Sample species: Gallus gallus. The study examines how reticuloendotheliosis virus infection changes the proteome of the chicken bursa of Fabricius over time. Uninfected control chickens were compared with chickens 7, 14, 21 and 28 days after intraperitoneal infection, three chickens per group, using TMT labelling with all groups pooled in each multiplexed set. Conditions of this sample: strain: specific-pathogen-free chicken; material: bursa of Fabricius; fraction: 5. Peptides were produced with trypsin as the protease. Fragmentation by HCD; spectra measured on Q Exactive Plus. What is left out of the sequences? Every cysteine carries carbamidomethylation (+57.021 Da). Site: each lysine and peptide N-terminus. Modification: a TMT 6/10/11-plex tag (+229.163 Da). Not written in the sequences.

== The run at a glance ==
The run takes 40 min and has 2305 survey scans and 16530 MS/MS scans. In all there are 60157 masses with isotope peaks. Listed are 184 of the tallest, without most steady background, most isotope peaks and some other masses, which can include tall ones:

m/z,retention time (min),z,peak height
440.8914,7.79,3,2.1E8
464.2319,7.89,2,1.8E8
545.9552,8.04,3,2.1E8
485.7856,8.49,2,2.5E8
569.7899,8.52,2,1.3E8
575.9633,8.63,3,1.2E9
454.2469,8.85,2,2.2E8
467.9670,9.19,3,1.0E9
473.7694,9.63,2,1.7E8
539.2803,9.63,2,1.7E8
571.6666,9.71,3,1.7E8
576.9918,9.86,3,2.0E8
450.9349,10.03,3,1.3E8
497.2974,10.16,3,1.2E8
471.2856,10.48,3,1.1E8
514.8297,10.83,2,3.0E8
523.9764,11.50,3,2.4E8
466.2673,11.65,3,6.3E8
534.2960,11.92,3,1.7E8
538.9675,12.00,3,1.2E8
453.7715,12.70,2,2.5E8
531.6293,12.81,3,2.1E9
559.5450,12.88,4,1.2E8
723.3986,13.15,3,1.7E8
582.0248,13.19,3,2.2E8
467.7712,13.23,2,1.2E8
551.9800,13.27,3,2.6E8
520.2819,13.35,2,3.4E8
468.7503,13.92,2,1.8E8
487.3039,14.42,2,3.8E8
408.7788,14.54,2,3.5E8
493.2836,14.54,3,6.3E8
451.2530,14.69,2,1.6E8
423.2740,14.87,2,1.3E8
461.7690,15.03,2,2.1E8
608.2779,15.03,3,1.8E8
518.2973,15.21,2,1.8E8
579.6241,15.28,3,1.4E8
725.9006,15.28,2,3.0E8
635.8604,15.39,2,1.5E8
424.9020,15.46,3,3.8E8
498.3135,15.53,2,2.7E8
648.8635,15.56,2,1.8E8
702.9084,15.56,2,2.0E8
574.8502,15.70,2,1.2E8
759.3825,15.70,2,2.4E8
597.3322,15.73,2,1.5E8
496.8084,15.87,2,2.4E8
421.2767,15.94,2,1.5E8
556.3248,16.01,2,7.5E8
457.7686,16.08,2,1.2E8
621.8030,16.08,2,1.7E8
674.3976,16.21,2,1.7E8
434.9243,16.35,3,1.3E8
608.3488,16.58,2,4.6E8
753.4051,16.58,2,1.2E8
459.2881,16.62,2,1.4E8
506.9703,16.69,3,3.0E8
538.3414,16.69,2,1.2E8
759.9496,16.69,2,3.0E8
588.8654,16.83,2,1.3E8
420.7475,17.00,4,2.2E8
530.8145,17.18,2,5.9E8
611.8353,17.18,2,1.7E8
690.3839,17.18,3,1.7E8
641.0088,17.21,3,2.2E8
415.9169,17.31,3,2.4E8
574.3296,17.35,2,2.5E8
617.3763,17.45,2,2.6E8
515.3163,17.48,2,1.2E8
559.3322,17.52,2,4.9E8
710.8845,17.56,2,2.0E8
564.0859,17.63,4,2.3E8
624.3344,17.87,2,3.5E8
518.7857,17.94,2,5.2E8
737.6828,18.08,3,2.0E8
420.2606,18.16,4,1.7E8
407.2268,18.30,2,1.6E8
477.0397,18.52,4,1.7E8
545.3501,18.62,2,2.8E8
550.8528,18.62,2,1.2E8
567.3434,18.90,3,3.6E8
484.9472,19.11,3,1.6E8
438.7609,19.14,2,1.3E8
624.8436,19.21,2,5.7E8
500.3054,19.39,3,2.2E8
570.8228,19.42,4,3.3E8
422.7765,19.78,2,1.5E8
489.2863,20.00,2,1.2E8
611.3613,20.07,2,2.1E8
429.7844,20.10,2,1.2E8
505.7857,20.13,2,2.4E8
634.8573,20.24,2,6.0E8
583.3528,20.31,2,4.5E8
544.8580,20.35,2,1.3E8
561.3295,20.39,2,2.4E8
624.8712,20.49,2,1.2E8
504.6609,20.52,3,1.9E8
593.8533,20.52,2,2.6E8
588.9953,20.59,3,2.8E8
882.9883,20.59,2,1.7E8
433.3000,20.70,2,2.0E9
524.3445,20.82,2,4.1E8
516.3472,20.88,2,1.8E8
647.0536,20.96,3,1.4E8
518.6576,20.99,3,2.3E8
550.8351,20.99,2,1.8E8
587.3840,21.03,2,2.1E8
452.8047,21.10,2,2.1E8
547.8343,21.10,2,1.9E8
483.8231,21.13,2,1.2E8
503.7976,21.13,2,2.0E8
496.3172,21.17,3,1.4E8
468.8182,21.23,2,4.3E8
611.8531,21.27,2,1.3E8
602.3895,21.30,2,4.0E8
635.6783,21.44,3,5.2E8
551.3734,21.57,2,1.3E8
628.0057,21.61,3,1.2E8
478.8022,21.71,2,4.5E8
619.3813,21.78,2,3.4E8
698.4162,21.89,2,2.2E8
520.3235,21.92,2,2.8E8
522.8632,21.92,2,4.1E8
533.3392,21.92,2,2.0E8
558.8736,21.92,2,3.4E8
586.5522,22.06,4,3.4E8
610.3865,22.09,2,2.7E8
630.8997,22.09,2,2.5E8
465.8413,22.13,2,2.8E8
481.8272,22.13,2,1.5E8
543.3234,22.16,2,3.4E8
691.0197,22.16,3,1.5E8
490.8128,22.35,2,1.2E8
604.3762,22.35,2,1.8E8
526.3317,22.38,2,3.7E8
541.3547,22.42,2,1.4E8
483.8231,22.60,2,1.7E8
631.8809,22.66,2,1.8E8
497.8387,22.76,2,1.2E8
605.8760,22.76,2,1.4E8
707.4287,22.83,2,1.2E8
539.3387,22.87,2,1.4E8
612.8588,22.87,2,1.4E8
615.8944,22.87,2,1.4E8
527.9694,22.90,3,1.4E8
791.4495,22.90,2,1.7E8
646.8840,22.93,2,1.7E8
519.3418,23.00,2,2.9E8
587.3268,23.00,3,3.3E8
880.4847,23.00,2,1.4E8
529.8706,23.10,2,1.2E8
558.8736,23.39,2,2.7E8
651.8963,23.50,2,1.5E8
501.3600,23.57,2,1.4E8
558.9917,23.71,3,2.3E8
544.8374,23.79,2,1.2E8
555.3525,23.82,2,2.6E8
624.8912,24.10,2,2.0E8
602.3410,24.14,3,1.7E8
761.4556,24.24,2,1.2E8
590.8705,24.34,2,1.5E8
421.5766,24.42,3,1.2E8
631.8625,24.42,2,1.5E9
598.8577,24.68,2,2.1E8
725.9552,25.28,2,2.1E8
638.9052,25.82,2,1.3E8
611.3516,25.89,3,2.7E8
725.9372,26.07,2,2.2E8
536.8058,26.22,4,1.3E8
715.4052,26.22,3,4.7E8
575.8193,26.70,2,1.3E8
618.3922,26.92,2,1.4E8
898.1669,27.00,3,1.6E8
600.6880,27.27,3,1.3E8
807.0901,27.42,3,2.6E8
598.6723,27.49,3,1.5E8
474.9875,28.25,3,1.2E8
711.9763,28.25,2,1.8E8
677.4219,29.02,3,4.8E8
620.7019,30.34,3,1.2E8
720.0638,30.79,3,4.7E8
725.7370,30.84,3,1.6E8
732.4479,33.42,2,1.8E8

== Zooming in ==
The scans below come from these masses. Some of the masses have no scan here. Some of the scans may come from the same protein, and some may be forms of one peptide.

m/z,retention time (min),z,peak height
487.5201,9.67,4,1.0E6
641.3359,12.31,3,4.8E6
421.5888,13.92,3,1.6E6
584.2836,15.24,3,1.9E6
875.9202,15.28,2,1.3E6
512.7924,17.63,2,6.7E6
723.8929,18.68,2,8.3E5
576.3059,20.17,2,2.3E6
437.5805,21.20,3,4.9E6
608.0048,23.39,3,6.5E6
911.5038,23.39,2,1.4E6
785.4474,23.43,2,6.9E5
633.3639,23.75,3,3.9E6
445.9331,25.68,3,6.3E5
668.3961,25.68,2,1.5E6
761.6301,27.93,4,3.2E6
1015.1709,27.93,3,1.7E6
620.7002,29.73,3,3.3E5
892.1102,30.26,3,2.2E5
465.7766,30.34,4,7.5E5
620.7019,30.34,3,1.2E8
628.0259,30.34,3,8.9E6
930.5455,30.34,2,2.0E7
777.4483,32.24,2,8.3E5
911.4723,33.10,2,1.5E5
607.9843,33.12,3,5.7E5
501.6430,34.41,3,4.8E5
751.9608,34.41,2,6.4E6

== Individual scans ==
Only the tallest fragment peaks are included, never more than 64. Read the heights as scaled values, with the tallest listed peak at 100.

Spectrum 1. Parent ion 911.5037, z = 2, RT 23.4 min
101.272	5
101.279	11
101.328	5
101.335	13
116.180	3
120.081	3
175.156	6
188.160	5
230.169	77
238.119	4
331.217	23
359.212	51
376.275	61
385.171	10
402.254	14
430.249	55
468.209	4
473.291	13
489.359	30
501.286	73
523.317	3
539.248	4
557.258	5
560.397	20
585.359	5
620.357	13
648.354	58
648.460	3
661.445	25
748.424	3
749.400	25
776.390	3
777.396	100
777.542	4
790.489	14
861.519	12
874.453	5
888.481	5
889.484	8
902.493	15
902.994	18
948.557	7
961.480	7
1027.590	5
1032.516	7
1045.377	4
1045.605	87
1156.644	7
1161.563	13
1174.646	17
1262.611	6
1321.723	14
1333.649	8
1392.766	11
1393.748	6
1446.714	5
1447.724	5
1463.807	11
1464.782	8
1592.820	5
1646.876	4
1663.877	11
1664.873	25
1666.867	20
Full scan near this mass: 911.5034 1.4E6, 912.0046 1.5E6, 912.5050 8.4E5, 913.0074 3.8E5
Proposed peptides:
1) EAAFEPSAETALK, probability 99%
Marked peaks: 120.081: imm(F), 230.169: intact tag, 331.217: a1, 359.212: b1, 376.275: y1, 385.171: internal EPSA, 402.254: a2, 430.249: b2, 473.291: a3, 489.359: y2, 501.286: b3, 557.258: internal PSAETA, 560.397: y3, 620.357: a4, 648.354: b4, 661.445: y4, 749.400: a5, 777.396: b5, 790.489: y5, 861.519: y6, 874.453: b6, 902.493: parent-H2O^2, 902.994: parent-NH3^2, 948.557: y7, 961.480: b7, 1027.590: y8-H2O, 1032.516: b8, 1045.605: y8, 1156.644: y9-H2O, 1161.563: b9, 1174.646: y9, 1262.611: b10, 1321.723: y10, 1333.649: b11, 1392.766: y11, 1446.714: b12, 1447.724: b12 isotope, 1463.807: y12

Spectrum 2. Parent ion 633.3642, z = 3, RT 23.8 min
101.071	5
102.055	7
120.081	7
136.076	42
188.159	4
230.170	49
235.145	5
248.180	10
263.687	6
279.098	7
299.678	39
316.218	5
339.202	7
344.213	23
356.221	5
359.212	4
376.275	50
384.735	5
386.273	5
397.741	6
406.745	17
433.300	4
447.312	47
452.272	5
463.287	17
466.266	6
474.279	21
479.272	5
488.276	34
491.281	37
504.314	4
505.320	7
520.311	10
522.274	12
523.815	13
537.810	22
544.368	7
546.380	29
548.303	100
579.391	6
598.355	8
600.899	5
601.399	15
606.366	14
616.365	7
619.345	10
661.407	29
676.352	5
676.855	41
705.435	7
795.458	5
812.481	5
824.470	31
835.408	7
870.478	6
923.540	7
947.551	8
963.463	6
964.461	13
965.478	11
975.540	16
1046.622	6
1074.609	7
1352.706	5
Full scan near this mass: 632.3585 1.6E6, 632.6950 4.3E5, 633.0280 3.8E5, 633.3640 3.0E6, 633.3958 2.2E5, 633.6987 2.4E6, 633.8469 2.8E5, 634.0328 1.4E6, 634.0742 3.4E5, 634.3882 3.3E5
Proposed peptides:
1) RPDITYVYDVAK, probability 99%
Marked peaks: 136.076: imm(Y), 230.170: intact tag, 279.098: internal YD, 299.678: b3^2, 356.221: b4^2, 376.275: y1, 386.273: b1, 397.741: b5-H2O^2, 406.745: b5^2, 447.312: y2, 479.272: b6-H2O^2, 488.276: b6^2, 537.810: b7^2, 546.380: y3, 598.355: b3, 619.345: b8^2, 661.407: y4, 676.855: b9^2, 795.458: b5-NH3, 812.481: b5, 824.470: y5, 923.540: y6, 947.551: a6, 975.540: b6, 1046.622: a7, 1074.609: b7, 1352.706: b9

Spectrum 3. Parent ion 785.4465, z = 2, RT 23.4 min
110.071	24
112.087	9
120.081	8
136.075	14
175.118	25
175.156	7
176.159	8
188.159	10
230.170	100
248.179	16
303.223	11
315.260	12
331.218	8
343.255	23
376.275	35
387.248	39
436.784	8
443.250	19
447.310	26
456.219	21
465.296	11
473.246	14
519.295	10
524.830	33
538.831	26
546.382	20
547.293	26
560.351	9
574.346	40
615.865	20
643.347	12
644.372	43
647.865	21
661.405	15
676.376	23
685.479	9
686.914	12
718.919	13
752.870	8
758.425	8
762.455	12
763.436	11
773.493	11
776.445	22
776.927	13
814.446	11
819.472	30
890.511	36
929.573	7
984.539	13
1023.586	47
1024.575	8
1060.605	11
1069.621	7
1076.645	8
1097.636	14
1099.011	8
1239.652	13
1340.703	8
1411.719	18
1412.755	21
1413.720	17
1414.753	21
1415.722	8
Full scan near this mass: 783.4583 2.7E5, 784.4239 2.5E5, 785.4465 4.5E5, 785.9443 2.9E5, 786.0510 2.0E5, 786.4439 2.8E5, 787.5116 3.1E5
Proposed peptides:
1) TSEPGLLGLPSNR, probability 99%
Marked peaks: 112.087: imm(R-NH3), 175.118: y1, 230.170: intact tag, 303.223: a1, 331.218: b1, 456.219: y4-NH3, 473.246: y4, 519.295: a3, 547.293: b3, 643.347: y6, 776.445: parent-H2O^2, 776.927: parent-NH3^2, 814.446: b6, 984.539: b8, 1023.586: y10, 1097.636: b9, 1239.652: y12

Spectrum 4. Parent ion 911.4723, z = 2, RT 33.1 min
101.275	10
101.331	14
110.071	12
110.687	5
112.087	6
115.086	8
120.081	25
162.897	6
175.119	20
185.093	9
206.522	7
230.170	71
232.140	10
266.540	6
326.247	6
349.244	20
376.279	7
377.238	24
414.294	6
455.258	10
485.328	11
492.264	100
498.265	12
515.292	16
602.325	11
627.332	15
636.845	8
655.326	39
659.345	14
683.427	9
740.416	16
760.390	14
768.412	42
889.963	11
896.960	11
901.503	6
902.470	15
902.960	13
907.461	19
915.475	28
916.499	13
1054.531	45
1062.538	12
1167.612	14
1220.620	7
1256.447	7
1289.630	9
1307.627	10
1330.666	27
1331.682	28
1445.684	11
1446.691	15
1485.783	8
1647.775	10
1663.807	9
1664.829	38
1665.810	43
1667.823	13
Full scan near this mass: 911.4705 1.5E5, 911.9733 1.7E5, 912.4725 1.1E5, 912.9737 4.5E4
Proposed peptides:
1) FDYIFFTGSPSVGR, probability 99%
Marked peaks: 112.087: imm(R-NH3), 120.081: imm(F), 175.119: y1, 185.093: internal SP, 230.170: intact tag, 232.140: y2, 349.244: a1, 377.238: b1, 492.264: b2, 498.265: y5-NH3, 515.292: y5, 602.325: y6, 627.332: a3, 655.326: b3, 659.345: y7, 740.416: a4, 760.390: y8, 768.412: b4, 902.470: parent-H2O^2, 902.960: parent-NH3^2, 907.461: y9, 915.475: b5, 1054.531: y10, 1062.538: b6, 1167.612: y11, 1220.620: b8, 1289.630: b9-H2O, 1330.666: y12, 1445.684: y13, 1446.691: y13 isotope

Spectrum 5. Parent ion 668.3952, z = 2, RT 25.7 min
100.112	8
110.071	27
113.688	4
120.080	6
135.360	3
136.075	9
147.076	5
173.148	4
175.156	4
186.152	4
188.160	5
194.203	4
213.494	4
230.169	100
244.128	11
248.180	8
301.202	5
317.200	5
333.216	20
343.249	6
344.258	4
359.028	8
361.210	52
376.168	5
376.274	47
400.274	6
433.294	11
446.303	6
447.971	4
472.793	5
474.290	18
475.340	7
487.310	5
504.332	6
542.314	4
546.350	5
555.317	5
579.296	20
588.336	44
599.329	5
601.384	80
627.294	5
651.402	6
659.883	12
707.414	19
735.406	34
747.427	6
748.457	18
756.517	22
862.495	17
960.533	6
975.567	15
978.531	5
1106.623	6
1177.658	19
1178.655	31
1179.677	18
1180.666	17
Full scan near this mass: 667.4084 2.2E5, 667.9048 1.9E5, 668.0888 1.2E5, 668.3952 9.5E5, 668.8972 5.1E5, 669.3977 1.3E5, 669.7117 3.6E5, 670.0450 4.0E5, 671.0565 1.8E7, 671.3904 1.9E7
Proposed peptides:
1) MINFPQK, probability 98%
Marked peaks: 120.080: imm(F), 230.169: intact tag, 333.216: a1, 361.210: b1, 376.274: y1, 446.303: a2, 474.290: b2, 487.310: y2-NH3, 504.332: y2, 588.336: b3, 601.384: y3, 659.883: parent-NH3^2, 735.406: b4, 748.457: y4, 862.495: y5

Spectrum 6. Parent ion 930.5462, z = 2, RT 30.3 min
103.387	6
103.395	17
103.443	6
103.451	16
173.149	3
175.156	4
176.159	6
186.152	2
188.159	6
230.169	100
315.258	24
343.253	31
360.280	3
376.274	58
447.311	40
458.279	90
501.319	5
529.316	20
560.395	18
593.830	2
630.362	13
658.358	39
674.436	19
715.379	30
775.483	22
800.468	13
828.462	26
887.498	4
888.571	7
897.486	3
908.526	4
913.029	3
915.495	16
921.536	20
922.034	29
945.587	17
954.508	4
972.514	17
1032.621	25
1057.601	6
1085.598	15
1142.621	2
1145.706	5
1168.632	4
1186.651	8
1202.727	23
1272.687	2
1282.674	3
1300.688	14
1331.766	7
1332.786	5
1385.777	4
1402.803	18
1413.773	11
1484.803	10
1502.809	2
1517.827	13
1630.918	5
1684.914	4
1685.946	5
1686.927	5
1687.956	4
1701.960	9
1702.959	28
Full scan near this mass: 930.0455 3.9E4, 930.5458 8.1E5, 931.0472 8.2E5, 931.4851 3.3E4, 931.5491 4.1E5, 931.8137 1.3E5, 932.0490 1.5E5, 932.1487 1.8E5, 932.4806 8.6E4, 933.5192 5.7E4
Proposed peptides:
1) IDAEGLSGLTNLAK, probability 99%
Marked peaks: 230.169: intact tag, 315.258: a1, 343.253: b1, 376.274: y1, 447.311: y2, 458.279: b2, 501.319: a3, 529.316: b3, 560.395: y3, 630.362: a4, 658.358: b4, 674.436: y4, 715.379: b5, 775.483: y5, 800.468: a6, 828.462: b6, 887.498: a7, 888.571: y6, 897.486: b7-H2O, 915.495: b7, 921.536: parent-H2O^2, 922.034: parent-NH3^2, 945.587: y7, 954.508: b8-H2O, 972.514: b8, 1032.621: y8, 1057.601: a9, 1085.598: b9, 1145.706: y9, 1168.632: b10-H2O, 1186.651: b10, 1202.727: y10, 1272.687: a11, 1282.674: b11-H2O, 1300.688: b11, 1331.766: y11, 1385.777: y12-NH3, 1402.803: y12, 1413.773: b12, 1484.803: b13, 1517.827: y13

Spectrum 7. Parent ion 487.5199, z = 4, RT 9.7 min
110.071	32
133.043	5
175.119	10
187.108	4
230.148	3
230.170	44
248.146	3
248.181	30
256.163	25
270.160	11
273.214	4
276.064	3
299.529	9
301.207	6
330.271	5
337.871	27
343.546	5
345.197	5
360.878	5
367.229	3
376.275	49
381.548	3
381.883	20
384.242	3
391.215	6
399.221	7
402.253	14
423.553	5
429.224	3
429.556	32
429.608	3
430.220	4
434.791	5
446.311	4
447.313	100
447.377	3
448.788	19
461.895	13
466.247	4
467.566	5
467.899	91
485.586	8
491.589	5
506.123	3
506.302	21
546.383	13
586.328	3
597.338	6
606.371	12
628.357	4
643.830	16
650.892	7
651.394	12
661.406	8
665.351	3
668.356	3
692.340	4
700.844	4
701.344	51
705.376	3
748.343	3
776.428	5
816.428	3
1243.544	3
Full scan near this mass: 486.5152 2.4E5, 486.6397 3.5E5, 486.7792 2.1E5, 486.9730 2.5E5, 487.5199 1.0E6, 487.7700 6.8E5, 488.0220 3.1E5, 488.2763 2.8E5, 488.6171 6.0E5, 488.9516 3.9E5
Proposed peptides:
1) ATHKDCDDVAK, probability 99%
Marked peaks: 110.071: imm(H), 133.043: imm(C(cam)), 230.170: intact tag, 270.160: b3^2, 273.214: a1, 276.064: internal DC, 299.529: b4^3, 301.207: b1, 337.871: b5^3, 376.275: y1, 384.242: b2-H2O, 391.215: b6^3, 402.253: b2, 429.556: b7^3, 447.313: y2, 448.788: b4^2, 467.899: b8^3, 506.302: b5^2, 546.383: y3, 643.830: b7^2, 661.406: y4, 692.340: b8-H2O^2, 701.344: b8^2, 748.343: internal KDCD, 776.428: y5

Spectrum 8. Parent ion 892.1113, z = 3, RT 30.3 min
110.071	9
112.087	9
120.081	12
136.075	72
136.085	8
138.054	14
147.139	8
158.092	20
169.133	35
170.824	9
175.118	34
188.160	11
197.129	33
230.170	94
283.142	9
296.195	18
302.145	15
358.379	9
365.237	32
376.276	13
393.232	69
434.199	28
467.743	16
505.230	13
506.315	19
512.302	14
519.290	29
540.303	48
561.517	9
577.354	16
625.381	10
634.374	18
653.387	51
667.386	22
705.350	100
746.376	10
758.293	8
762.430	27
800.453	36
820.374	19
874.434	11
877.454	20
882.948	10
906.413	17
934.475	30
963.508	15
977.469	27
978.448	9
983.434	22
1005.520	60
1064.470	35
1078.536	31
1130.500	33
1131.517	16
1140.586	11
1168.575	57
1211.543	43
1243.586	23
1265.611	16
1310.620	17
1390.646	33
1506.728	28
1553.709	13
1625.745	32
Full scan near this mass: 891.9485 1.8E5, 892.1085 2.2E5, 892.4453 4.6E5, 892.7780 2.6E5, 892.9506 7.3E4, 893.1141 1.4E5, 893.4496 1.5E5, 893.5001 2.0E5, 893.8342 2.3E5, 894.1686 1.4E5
Proposed peptides:
1) YLAGQN[+0.9840]GAYPVVFSACQLASGDR, probability 99%
Marked peaks: 112.087: imm(R-NH3), 120.081: imm(F), 136.075: imm(Y), 158.092: y1-NH3, 169.133: internal PV-CO, 175.118: y1, 197.129: internal PV, 230.170: intact tag, 296.195: internal PVV, 365.237: a1, 393.232: b1, 434.199: y4, 505.230: y5, 506.315: b2, 577.354: b3, 634.374: b4, 705.350: y13^2, 746.376: y7, 762.430: b5, 877.454: b6, 906.413: y8, 934.475: b7, 1005.520: b8, 1064.470: y10, 1140.586: a9, 1168.575: b9, 1211.543: y11, 1265.611: b10, 1310.620: y12, 1506.728: y14

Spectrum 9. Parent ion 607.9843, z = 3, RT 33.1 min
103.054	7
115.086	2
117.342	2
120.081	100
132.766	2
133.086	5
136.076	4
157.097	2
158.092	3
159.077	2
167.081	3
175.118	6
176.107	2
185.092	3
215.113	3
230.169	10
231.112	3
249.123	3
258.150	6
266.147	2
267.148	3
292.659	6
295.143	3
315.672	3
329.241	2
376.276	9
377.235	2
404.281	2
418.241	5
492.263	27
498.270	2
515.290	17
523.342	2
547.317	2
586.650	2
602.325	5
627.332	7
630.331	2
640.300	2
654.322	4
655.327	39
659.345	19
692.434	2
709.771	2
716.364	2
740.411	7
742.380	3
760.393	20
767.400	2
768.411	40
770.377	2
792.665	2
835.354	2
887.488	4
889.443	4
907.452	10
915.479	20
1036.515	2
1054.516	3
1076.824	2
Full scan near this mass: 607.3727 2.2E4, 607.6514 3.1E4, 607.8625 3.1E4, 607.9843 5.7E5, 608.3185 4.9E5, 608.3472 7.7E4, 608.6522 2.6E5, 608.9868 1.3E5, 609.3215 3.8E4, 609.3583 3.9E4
The same neutral mass as scan 4, in a different charge state and at about the same time. Recurring here: that scan's b4, b5, y1, y5, y6, y7, y8 and y9.
Proposed peptides:
1) FDYIFFTGSPSVGR, probability 99%
Marked peaks: 120.081: imm(F), 136.076: imm(Y), 157.097: internal VG, 158.092: y1-NH3, 159.077: internal TG, 167.081: internal SP-H2O, 175.118: y1, 185.092: internal SP, 215.113: y2-NH3, 230.169: intact tag, 231.112: internal FT-H2O, 249.123: internal FT, 258.150: y5^2, 267.148: internal FF-CO, 292.659: y6-H2O^2, 295.143: internal FF, 377.235: b1, 418.241: y4, 492.263: b2, 498.270: y5-NH3, 515.290: y5, 602.325: y6, 627.332: a3, 655.327: b3, 659.345: y7, 740.411: a4, 742.380: y8-H2O, 760.393: y8, 768.411: b4, 887.488: a5, 889.443: y9-H2O, 907.452: y9, 915.479: b5, 1036.515: y10-H2O

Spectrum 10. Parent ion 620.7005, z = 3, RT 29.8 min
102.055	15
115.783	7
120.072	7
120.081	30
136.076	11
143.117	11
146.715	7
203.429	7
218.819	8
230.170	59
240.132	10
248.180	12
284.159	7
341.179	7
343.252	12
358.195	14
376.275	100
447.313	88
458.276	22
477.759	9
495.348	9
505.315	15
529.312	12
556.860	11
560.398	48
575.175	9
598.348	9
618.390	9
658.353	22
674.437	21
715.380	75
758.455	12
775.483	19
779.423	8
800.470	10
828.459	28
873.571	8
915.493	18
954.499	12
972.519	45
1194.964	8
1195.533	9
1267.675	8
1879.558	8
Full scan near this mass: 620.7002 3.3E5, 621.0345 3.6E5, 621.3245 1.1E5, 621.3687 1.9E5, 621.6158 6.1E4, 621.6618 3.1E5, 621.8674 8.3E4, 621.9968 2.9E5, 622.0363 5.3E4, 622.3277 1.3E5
Same neutral mass as scan 6, in a different charge state. Recurring here: scan 6's b6, b7, b8, y1, y2, y3, y4 and y5.
Proposed peptides:
1) IDAEGLSGLTNLAK, probability 99%
Marked peaks: 102.055: imm(E), 230.170: intact tag, 343.252: b1, 376.275: y1, 447.313: y2, 458.276: b2, 529.312: b3, 560.398: y3, 658.353: b4, 674.437: y4, 715.380: b5, 758.455: y5-NH3, 775.483: y5, 800.470: a6, 828.459: b6, 915.493: b7, 954.499: b8-H2O, 972.519: b8

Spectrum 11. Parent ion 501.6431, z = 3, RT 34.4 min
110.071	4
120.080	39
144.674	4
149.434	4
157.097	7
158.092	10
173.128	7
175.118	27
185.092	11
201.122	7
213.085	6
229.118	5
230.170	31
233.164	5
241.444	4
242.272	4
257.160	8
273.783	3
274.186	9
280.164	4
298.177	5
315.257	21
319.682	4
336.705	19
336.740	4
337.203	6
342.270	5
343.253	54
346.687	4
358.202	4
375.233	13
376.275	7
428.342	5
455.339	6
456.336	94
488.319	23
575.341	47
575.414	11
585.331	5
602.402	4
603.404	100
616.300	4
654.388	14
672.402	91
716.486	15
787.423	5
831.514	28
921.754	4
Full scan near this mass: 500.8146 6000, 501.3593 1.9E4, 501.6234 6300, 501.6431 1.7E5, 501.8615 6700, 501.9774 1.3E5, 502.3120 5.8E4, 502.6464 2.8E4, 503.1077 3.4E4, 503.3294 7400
Proposed peptides:
1) ILFIDPSLTVR, probability 99%
Marked peaks: 120.080: imm(F), 157.097: internal PS-CO, 158.092: y1-NH3, 173.128: internal SL-CO, 175.118: y1, 185.092: internal PS, 201.122: internal SL, 213.085: internal DP, 229.118: internal ID, 230.170: intact tag, 257.160: y2-NH3, 274.186: y2, 280.164: internal PSL-H2O, 298.177: internal PSL, 315.257: a1, 336.705: y6^2, 343.253: b1, 375.233: y3, 428.342: a2, 456.336: b2, 488.319: y4, 575.414: a3, 603.404: b3, 654.388: y6-H2O, 672.402: y6, 716.486: b4, 787.423: y7, 831.514: b5

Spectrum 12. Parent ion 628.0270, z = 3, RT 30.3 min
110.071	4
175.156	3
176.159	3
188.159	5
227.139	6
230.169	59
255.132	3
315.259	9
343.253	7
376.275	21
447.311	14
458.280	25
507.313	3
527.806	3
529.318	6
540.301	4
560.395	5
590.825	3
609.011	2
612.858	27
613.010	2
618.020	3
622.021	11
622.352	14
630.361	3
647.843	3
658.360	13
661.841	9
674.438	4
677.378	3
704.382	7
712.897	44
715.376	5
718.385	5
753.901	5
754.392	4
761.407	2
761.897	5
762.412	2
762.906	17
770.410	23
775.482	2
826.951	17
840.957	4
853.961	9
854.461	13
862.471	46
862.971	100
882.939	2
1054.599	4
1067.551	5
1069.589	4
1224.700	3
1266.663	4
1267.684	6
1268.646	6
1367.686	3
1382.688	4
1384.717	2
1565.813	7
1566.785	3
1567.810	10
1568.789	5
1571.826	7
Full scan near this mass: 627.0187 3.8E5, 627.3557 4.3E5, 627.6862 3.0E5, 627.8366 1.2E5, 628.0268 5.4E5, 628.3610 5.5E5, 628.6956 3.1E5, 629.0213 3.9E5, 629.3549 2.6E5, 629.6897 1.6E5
Proposed peptides: unidentified

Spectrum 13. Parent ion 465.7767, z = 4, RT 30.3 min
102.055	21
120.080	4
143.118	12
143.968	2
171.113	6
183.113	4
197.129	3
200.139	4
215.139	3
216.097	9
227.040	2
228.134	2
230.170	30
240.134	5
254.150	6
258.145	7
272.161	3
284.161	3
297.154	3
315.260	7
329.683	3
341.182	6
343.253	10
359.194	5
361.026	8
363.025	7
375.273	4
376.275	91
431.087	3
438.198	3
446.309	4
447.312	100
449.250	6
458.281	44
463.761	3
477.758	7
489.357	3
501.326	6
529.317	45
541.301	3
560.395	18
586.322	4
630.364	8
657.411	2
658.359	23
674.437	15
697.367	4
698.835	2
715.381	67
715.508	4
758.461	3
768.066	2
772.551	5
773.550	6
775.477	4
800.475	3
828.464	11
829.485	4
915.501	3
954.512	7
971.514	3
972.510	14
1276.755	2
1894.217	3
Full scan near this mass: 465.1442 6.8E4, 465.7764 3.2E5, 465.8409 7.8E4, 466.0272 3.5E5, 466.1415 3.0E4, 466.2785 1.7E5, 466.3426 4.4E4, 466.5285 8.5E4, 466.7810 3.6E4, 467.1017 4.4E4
The same neutral mass as scan 6, in a different charge state and at about the same time. The peaks in common include that scan's b5, b6, b7, b8, y1, y2, y3 and y4.
Proposed peptides:
1) IDAEGLSGLTNLAK, probability 99%
Marked peaks: 102.055: imm(E), 143.118: internal GL-CO, 171.113: internal GL, 197.129: internal LT-H2O, 200.139: internal NL-CO, 215.139: internal LT, 216.097: internal TN, 228.134: internal NL, 230.170: intact tag, 240.134: internal GLS-H2O, 254.150: internal GLT-H2O, 258.145: internal GLS, 272.161: internal GLT, 315.260: a1, 343.253: b1, 359.194: internal SGLT, 376.275: y1, 447.312: y2, 458.281: b2, 501.326: a3, 529.317: b3, 560.395: y3, 630.364: a4, 657.411: y4-NH3, 658.359: b4, 674.437: y4, 697.367: b5-H2O, 715.381: b5, 758.461: y5-NH3, 800.475: a6, 828.464: b6, 915.501: b7, 954.512: b8-H2O, 972.510: b8

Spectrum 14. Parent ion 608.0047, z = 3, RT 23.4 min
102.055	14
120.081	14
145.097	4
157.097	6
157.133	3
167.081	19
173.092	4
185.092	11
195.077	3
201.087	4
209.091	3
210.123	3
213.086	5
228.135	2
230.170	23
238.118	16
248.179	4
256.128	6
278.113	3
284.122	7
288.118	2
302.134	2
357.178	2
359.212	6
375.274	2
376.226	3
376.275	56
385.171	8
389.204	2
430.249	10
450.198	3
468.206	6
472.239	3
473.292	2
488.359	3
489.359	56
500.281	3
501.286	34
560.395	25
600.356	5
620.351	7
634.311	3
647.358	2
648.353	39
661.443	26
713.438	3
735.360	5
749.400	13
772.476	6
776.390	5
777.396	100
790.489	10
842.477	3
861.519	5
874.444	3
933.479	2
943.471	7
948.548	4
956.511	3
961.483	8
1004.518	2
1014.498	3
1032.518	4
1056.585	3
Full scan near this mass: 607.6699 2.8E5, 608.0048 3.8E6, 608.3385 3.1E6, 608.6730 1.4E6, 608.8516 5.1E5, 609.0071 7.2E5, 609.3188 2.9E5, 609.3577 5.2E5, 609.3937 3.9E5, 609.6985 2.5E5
The same neutral mass as scan 1, at another charge and at about the same time. The peaks in common include that scan's b8, y1, y2, y3, y4, y5, y6 and y7.
Proposed peptides:
1) EAAFEPSAETALK, probability 99%
Marked peaks: 102.055: imm(E), 120.081: imm(F), 145.097: internal TA-CO, 157.097: internal PS-CO, 167.081: internal PS-H2O, 173.092: internal TA, 185.092: internal PS, 201.087: internal AE, 230.170: intact tag, 238.118: internal PSA-H2O, 256.128: internal PSA, 284.122: internal AET-H2O, 288.118: internal SAE, 302.134: internal AET, 359.212: b1, 376.275: y1, 385.171: internal EPSA, 430.249: b2, 473.292: a3, 489.359: y2, 501.286: b3, 560.395: y3, 648.353: b4, 661.443: y4, 749.400: a5, 772.476: y5-H2O, 777.396: b5, 790.489: y5, 861.519: y6, 874.444: b6, 933.479: a7, 943.471: b7-H2O, 948.548: y7, 961.483: b7, 1004.518: a8, 1014.498: b8-H2O, 1032.518: b8

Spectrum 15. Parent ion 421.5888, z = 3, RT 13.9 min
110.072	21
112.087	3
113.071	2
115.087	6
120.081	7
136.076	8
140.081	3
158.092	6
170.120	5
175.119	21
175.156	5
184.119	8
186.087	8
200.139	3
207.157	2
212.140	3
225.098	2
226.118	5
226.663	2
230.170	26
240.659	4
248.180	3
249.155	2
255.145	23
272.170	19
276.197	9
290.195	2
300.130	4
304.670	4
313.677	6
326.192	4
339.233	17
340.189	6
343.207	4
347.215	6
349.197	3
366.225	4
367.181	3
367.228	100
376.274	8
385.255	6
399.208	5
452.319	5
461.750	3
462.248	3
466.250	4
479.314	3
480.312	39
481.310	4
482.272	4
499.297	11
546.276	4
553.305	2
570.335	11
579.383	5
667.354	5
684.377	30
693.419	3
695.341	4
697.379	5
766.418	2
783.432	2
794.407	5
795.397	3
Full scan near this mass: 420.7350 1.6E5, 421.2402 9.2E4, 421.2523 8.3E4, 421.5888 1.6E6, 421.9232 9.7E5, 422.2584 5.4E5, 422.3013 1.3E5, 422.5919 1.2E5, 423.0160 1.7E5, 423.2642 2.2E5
Proposed peptides:
1) HIVNANLPR, probability 99%
Marked peaks: 110.072: imm(H), 112.087: imm(R-NH3), 158.092: y1-NH3, 175.119: y1, 184.119: b1^2, 186.087: internal NA, 230.170: intact tag, 240.659: b2^2, 255.145: y2-NH3, 272.170: y2, 290.195: b3^2, 300.130: internal NAN, 339.233: a1, 347.215: b4^2, 367.228: b1, 385.255: y3, 452.319: a2, 480.312: b2, 482.272: y4-NH3, 499.297: y4, 553.305: y5-NH3, 570.335: y5, 579.383: b3, 667.354: y6-NH3, 684.377: y6, 693.419: b4, 766.418: y7-NH3

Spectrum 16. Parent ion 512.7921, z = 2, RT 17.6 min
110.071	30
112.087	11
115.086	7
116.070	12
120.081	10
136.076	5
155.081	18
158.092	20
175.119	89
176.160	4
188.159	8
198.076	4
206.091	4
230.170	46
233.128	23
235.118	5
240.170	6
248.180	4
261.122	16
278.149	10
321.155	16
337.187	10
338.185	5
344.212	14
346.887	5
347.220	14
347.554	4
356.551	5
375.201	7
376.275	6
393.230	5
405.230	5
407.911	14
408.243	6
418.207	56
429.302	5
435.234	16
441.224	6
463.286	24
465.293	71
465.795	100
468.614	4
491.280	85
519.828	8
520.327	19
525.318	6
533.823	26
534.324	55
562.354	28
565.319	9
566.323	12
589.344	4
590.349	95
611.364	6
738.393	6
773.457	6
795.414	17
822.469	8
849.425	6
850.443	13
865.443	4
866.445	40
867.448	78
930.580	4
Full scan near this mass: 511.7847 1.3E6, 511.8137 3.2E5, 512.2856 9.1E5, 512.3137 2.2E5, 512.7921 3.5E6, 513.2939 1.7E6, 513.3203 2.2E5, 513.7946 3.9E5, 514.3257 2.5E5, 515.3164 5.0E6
Proposed peptides:
1) GGFVPYR, probability 99%
Marked peaks: 112.087: imm(R-NH3), 120.081: imm(F), 136.076: imm(Y), 158.092: y1-NH3, 175.119: y1, 230.170: intact tag, 321.155: y2-NH3, 338.185: y2, 344.212: b2, 418.207: y3-NH3, 435.234: y3, 463.286: a3, 491.280: b3, 562.354: a4, 590.349: b4, 738.393: y6

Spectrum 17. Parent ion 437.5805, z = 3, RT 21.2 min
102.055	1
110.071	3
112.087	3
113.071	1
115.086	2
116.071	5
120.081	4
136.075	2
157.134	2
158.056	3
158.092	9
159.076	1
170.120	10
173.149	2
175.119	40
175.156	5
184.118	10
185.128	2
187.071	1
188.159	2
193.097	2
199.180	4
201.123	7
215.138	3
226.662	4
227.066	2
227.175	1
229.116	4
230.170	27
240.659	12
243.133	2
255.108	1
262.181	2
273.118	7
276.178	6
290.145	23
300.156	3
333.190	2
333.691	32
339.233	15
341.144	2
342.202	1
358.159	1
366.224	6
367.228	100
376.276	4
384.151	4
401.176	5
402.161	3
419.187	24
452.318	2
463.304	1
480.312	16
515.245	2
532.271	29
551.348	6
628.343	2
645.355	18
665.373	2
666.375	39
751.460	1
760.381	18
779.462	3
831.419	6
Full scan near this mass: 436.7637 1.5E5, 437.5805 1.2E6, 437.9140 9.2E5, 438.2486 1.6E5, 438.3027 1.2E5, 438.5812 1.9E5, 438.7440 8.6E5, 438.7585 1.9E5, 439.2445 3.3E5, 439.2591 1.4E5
Proposed peptides:
1) HLADLLEDR, probability 99%
Marked peaks: 102.055: imm(E), 110.071: imm(H), 112.087: imm(R-NH3), 157.134: internal LA-CO, 158.092: y1-NH3, 159.076: internal AD-CO, 175.119: y1, 184.118: b1^2, 185.128: internal LA, 187.071: internal AD, 199.180: internal LL-CO, 201.123: internal DL-CO, 215.138: internal LE-CO, 227.175: internal LL, 229.116: internal DL, 230.170: intact tag, 240.659: b2^2, 243.133: internal LE, 273.118: y2-NH3, 276.178: b3^2, 290.145: y2, 300.156: internal LAD, 333.691: b4^2, 339.233: a1, 342.202: internal DLL, 358.159: internal LED, 367.228: b1, 401.176: y3-H2O, 402.161: y3-NH3, 419.187: y3, 452.318: a2, 480.312: b2, 515.245: y4-NH3, 532.271: y4, 551.348: b3, 645.355: y5, 666.375: b4, 751.460: a5, 760.381: y6, 779.462: b5, 831.419: y7

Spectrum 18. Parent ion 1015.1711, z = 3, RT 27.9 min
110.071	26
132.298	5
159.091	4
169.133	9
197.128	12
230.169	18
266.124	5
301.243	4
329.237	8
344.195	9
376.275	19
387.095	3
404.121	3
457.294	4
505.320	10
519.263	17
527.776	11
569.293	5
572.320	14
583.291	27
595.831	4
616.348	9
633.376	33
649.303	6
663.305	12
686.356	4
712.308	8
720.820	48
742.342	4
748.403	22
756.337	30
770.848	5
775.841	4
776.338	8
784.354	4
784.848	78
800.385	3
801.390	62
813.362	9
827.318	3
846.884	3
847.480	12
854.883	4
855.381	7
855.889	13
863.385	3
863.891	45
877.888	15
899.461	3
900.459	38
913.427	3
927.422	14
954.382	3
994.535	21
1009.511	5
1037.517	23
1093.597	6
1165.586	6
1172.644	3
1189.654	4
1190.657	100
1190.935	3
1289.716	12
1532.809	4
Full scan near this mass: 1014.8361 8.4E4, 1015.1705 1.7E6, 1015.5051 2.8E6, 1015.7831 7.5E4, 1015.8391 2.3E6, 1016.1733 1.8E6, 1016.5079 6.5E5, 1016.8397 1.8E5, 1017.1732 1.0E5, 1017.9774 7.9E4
Proposed peptides:
1) VQDNDVHQCDAGWVPVFVDQEK, probability 99%
Marked peaks: 110.071: imm(H), 159.091: imm(W), 169.133: internal VP-CO, 197.128: internal VP, 230.169: intact tag, 266.124: internal HQ, 301.243: a1, 329.237: b1, 344.195: internal PVF, 376.275: y1, 404.121: internal QCD, 457.294: b2, 505.320: y2, 519.263: b7^2, 572.320: b3, 583.291: b8^2, 595.831: y8^2, 616.348: y3-NH3, 633.376: y3, 663.305: b9^2, 686.356: b4, 712.308: b10-NH3^2, 720.820: b10^2, 748.403: y4, 756.337: b11^2, 775.841: b12-H2O^2, 776.338: b12-NH3^2, 784.354: b5-NH3, 784.848: b12^2, 801.390: b5, 877.888: b13^2, 900.459: b6, 927.422: b14^2, 994.535: y6, 1037.517: b7, 1093.597: y7, 1165.586: b8, 1172.644: y8-H2O, 1190.657: y8, 1289.716: y9, 1532.809: y11

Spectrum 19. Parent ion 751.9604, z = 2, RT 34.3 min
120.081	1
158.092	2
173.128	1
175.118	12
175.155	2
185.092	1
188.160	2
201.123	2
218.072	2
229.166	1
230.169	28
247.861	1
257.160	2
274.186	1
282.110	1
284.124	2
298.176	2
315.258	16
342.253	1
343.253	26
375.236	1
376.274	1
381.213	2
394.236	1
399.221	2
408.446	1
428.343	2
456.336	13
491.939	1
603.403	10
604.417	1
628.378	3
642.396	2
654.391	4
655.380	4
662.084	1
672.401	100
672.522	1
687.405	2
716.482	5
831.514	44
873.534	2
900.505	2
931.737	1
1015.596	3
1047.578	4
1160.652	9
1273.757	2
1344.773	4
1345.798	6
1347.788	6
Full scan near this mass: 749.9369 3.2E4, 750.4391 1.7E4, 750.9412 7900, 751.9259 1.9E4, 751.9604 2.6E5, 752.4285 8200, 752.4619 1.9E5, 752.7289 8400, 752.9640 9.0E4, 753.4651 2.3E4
Same neutral mass as scan 11, in a different charge state and at about the same time. Recurring here: that scan's b2, b3, b4, b5, y1, y2, y3 and y6.
Proposed peptides:
1) ILFIDPSLTVR, probability 99%
Marked peaks: 120.081: imm(F), 158.092: y1-NH3, 173.128: internal SL-CO, 175.118: y1, 185.092: internal PS, 201.123: internal SL, 230.169: intact tag, 257.160: y2-NH3, 274.186: y2, 298.176: internal PSL, 315.258: a1, 343.253: b1, 375.236: y3, 399.221: internal PSLT, 428.343: a2, 456.336: b2, 603.403: b3, 654.391: y6-H2O, 655.380: y6-NH3, 672.401: y6, 716.482: b4, 831.514: b5, 900.505: y8, 1015.596: b7, 1047.578: y9, 1160.652: y10

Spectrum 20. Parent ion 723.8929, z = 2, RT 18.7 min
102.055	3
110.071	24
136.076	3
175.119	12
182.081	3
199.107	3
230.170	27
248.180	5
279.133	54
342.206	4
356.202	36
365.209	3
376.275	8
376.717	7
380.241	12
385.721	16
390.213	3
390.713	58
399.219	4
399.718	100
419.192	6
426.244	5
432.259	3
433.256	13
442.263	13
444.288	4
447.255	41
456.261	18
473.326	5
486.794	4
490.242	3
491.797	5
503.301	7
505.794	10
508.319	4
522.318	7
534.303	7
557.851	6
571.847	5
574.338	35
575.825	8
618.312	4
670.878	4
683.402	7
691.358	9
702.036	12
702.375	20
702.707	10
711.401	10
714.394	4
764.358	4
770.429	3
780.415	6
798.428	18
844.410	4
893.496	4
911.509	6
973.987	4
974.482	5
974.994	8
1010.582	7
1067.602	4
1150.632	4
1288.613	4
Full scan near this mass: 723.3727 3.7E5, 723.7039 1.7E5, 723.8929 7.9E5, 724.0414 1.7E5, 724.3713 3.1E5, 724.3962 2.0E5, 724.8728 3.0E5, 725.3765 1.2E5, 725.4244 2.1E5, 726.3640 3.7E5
Proposed peptides:
1) TTAAHSLVGTPY, probability 99%
Marked peaks: 110.071: imm(H), 136.076: imm(Y), 182.081: y1, 199.107: internal TP, 230.170: intact tag, 279.133: y2, 390.713: b6-H2O^2, 399.718: b6^2, 419.192: y4-H2O, 447.255: b7-H2O^2, 456.261: b7^2, 503.301: b3, 505.794: b8^2, 534.303: b9^2, 574.338: b4, 575.825: b10-H2O^2, 683.402: a5, 711.401: b5, 770.429: a6, 780.415: b6-H2O, 798.428: b6, 893.496: b7-H2O, 911.509: b7, 1010.582: b8, 1067.602: b9, 1150.632: b10-H2O

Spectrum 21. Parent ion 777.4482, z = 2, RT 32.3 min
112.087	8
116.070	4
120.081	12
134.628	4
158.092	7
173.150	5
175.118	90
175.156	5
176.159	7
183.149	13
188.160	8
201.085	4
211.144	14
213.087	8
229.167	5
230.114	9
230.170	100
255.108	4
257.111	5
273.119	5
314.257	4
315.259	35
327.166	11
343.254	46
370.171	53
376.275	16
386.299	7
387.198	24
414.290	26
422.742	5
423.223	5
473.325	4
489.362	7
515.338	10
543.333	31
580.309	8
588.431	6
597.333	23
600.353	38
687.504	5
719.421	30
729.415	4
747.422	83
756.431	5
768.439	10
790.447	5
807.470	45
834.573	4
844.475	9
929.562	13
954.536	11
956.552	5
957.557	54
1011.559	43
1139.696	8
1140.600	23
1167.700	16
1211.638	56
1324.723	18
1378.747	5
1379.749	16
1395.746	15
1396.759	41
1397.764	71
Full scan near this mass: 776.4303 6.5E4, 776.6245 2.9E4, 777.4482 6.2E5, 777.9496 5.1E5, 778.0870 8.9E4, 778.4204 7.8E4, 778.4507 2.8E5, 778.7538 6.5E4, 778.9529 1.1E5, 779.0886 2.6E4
Proposed peptides:
1) LAEGFPLPLPDR, probability 99%
Marked peaks: 112.087: imm(R-NH3), 120.081: imm(F), 158.092: y1-NH3, 175.118: y1, 183.149: internal PL-CO, 201.085: internal AE, 211.144: internal PL, 213.087: internal PD, 230.170: intact tag, 273.119: y2-NH3, 315.259: a1, 343.254: b1, 370.171: y3-NH3, 386.299: a2, 387.198: y3, 414.290: b2, 423.223: internal PLPD, 515.338: a3, 543.333: b3, 580.309: y5-NH3, 597.333: y5, 600.353: b4, 729.415: b5-H2O, 747.422: b5, 768.439: parent-H2O^2, 790.447: y7-NH3, 807.470: y7, 844.475: b6, 929.562: a7, 954.536: y8, 957.557: b7, 1011.559: y9, 1139.696: a9, 1140.600: y10, 1167.700: b9, 1211.638: y11

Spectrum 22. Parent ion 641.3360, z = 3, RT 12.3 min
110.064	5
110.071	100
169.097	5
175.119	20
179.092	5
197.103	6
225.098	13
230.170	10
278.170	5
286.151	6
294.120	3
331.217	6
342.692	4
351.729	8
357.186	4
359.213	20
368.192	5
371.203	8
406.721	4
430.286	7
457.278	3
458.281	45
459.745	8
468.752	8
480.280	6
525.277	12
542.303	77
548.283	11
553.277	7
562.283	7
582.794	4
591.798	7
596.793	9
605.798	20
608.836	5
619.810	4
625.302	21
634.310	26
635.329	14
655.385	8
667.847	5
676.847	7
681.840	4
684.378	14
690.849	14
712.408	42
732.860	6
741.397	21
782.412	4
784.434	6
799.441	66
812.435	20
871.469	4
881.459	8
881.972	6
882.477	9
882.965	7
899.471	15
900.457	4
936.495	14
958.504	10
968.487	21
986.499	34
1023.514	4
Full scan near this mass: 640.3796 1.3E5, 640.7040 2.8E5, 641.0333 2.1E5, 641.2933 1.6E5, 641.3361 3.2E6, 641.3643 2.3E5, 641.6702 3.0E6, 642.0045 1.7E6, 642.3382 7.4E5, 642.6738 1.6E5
Proposed peptides:
1) EVPEGASSHSGIPAAQR, probability 99%
Marked peaks: 110.071: imm(H), 169.097: internal PA, 175.119: y1, 197.103: internal SH-CO, 225.098: internal SH, 230.170: intact tag, 286.151: y2-NH3, 331.217: a1, 357.186: y3-NH3, 359.213: b1, 368.192: internal PAAQ, 430.286: a2, 458.281: b2, 459.745: y9-H2O^2, 468.752: y9^2, 525.277: y5-NH3, 542.303: y5, 553.277: b9-H2O^2, 562.283: b9^2, 582.794: y12-NH3^2, 596.793: b10-H2O^2, 605.798: b10^2, 619.810: y13^2, 625.302: b11-H2O^2, 634.310: b11^2, 635.329: parent-H2O^3, 655.385: y6, 681.840: b12-H2O^2, 684.378: b4, 690.849: b12^2, 712.408: y7, 732.860: y15^2, 741.397: b5, 784.434: a6, 799.441: y8, 812.435: b6, 871.469: a7, 881.459: b7-H2O, 899.471: b7, 936.495: y9, 958.504: a8, 968.487: b8-H2O, 986.499: b8

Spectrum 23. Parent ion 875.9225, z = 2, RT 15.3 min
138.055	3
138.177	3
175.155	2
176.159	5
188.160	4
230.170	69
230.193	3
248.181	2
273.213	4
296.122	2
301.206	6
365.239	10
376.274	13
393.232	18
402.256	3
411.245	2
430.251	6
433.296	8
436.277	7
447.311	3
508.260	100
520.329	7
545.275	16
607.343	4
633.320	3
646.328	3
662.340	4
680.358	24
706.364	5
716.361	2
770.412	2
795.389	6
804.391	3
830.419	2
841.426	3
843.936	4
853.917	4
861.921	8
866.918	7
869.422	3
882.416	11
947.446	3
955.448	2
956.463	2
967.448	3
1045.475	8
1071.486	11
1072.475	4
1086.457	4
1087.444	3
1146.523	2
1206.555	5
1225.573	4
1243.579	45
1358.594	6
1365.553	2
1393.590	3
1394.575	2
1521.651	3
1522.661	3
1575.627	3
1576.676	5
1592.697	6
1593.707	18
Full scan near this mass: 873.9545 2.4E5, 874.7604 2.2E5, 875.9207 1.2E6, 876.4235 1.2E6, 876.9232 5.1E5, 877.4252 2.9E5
Proposed peptides:
1) YDPTYSDCSGK, probability 99%
Marked peaks: 230.170: intact tag, 365.239: a1, 376.274: y1, 393.232: b1, 433.296: y2, 508.260: b2, 520.329: y3, 662.340: y4-H2O, 680.358: y4, 706.364: b4, 795.389: y5, 841.426: a5, 866.918: parent-H2O^2, 869.422: b5, 882.416: y6, 956.463: b6, 1045.475: y7, 1071.486: b7, 1146.523: y8, 1225.573: y9-H2O, 1243.579: y9, 1358.594: y10

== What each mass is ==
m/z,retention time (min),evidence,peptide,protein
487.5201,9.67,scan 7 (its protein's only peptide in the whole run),ATHKDCDDVAK,ARMC6 (rests on one peptide)
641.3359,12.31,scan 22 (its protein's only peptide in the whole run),EVPEGASSHSGIPAAQR,C2CD5 (rests on one peptide)
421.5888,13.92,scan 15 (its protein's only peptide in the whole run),HIVNANLPR,ZNF644 (rests on one peptide)
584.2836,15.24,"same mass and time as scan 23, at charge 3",YDPTYSDCSGK,FNDC1
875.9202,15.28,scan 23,YDPTYSDCSGK,FNDC1
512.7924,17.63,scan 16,GGFVPYR,KIF4
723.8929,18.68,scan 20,TTAAHSLVGTPY,NEK7
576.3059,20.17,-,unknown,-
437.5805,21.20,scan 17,HLADLLEDR,KIF4
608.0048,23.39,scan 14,EAAFEPSAETALK,GHITM
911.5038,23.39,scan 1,EAAFEPSAETALK,GHITM
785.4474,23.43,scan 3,TSEPGLLGLPSNR,FNDC1
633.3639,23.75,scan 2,RPDITYVYDVAK,NEK7
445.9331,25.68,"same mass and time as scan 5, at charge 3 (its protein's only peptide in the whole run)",MINFPQK,YIPF3 (rests on one peptide)
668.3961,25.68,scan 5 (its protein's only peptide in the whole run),MINFPQK,YIPF3 (rests on one peptide)
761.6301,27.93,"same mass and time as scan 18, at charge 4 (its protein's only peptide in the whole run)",VQDNDVHQCDAGWVPVFVDQEK,NUBP2 (rests on one peptide)
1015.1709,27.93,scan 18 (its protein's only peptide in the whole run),VQDNDVHQCDAGWVPVFVDQEK,NUBP2 (rests on one peptide)
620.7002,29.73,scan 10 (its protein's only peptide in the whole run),IDAEGLSGLTNLAK,DCN (rests on one peptide)
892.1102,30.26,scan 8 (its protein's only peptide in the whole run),YLAGQN[+0.9840]GAYPVVFSACQLASGDR,ARMC6 (rests on one peptide)
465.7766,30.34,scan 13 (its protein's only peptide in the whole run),IDAEGLSGLTNLAK,DCN (rests on one peptide)
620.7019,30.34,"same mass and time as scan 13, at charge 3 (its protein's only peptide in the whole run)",IDAEGLSGLTNLAK,DCN (rests on one peptide)
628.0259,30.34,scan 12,unknown,-
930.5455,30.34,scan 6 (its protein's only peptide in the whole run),IDAEGLSGLTNLAK,DCN (rests on one peptide)
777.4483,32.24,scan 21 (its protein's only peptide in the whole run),LAEGFPLPLPDR,CDK5RAP1 (rests on one peptide)
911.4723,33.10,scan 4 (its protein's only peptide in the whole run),FDYIFFTGSPSVGR,ALDH3B1 (rests on one peptide)
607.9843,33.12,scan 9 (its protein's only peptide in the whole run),FDYIFFTGSPSVGR,ALDH3B1 (rests on one peptide)
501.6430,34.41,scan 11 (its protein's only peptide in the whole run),ILFIDPSLTVR,AGR2 (rests on one peptide)
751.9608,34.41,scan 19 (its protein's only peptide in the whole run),ILFIDPSLTVR,AGR2 (rests on one peptide)

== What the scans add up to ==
- Scans 2 and 20: 2 peptides of NEK6-subfamily protein kinase (NEK7, A0A8V0Y9D6). These scans cover residues 251-262 and 343-354 of its 363 residues.
- Scans 3 and 23: 2 peptides of Fibronectin type III domain containing 1 (FNDC1, A0A8V0XR23). These scans cover residues 438-450 and 1247-1257 of its 1367 residues.
- Scans 7 and 8: 2 peptides of Armadillo repeat containing 6 (ARMC6, A0A8V1AHQ0). These scans cover residues 142-164 and 470-480 of its 505 residues.
- Scans 16 and 17: 2 peptides of Chromosome-associated kinesin KIF4 (KIF4, Q90640). These scans cover residues 285-291 and 769-777 of its 1225 residues.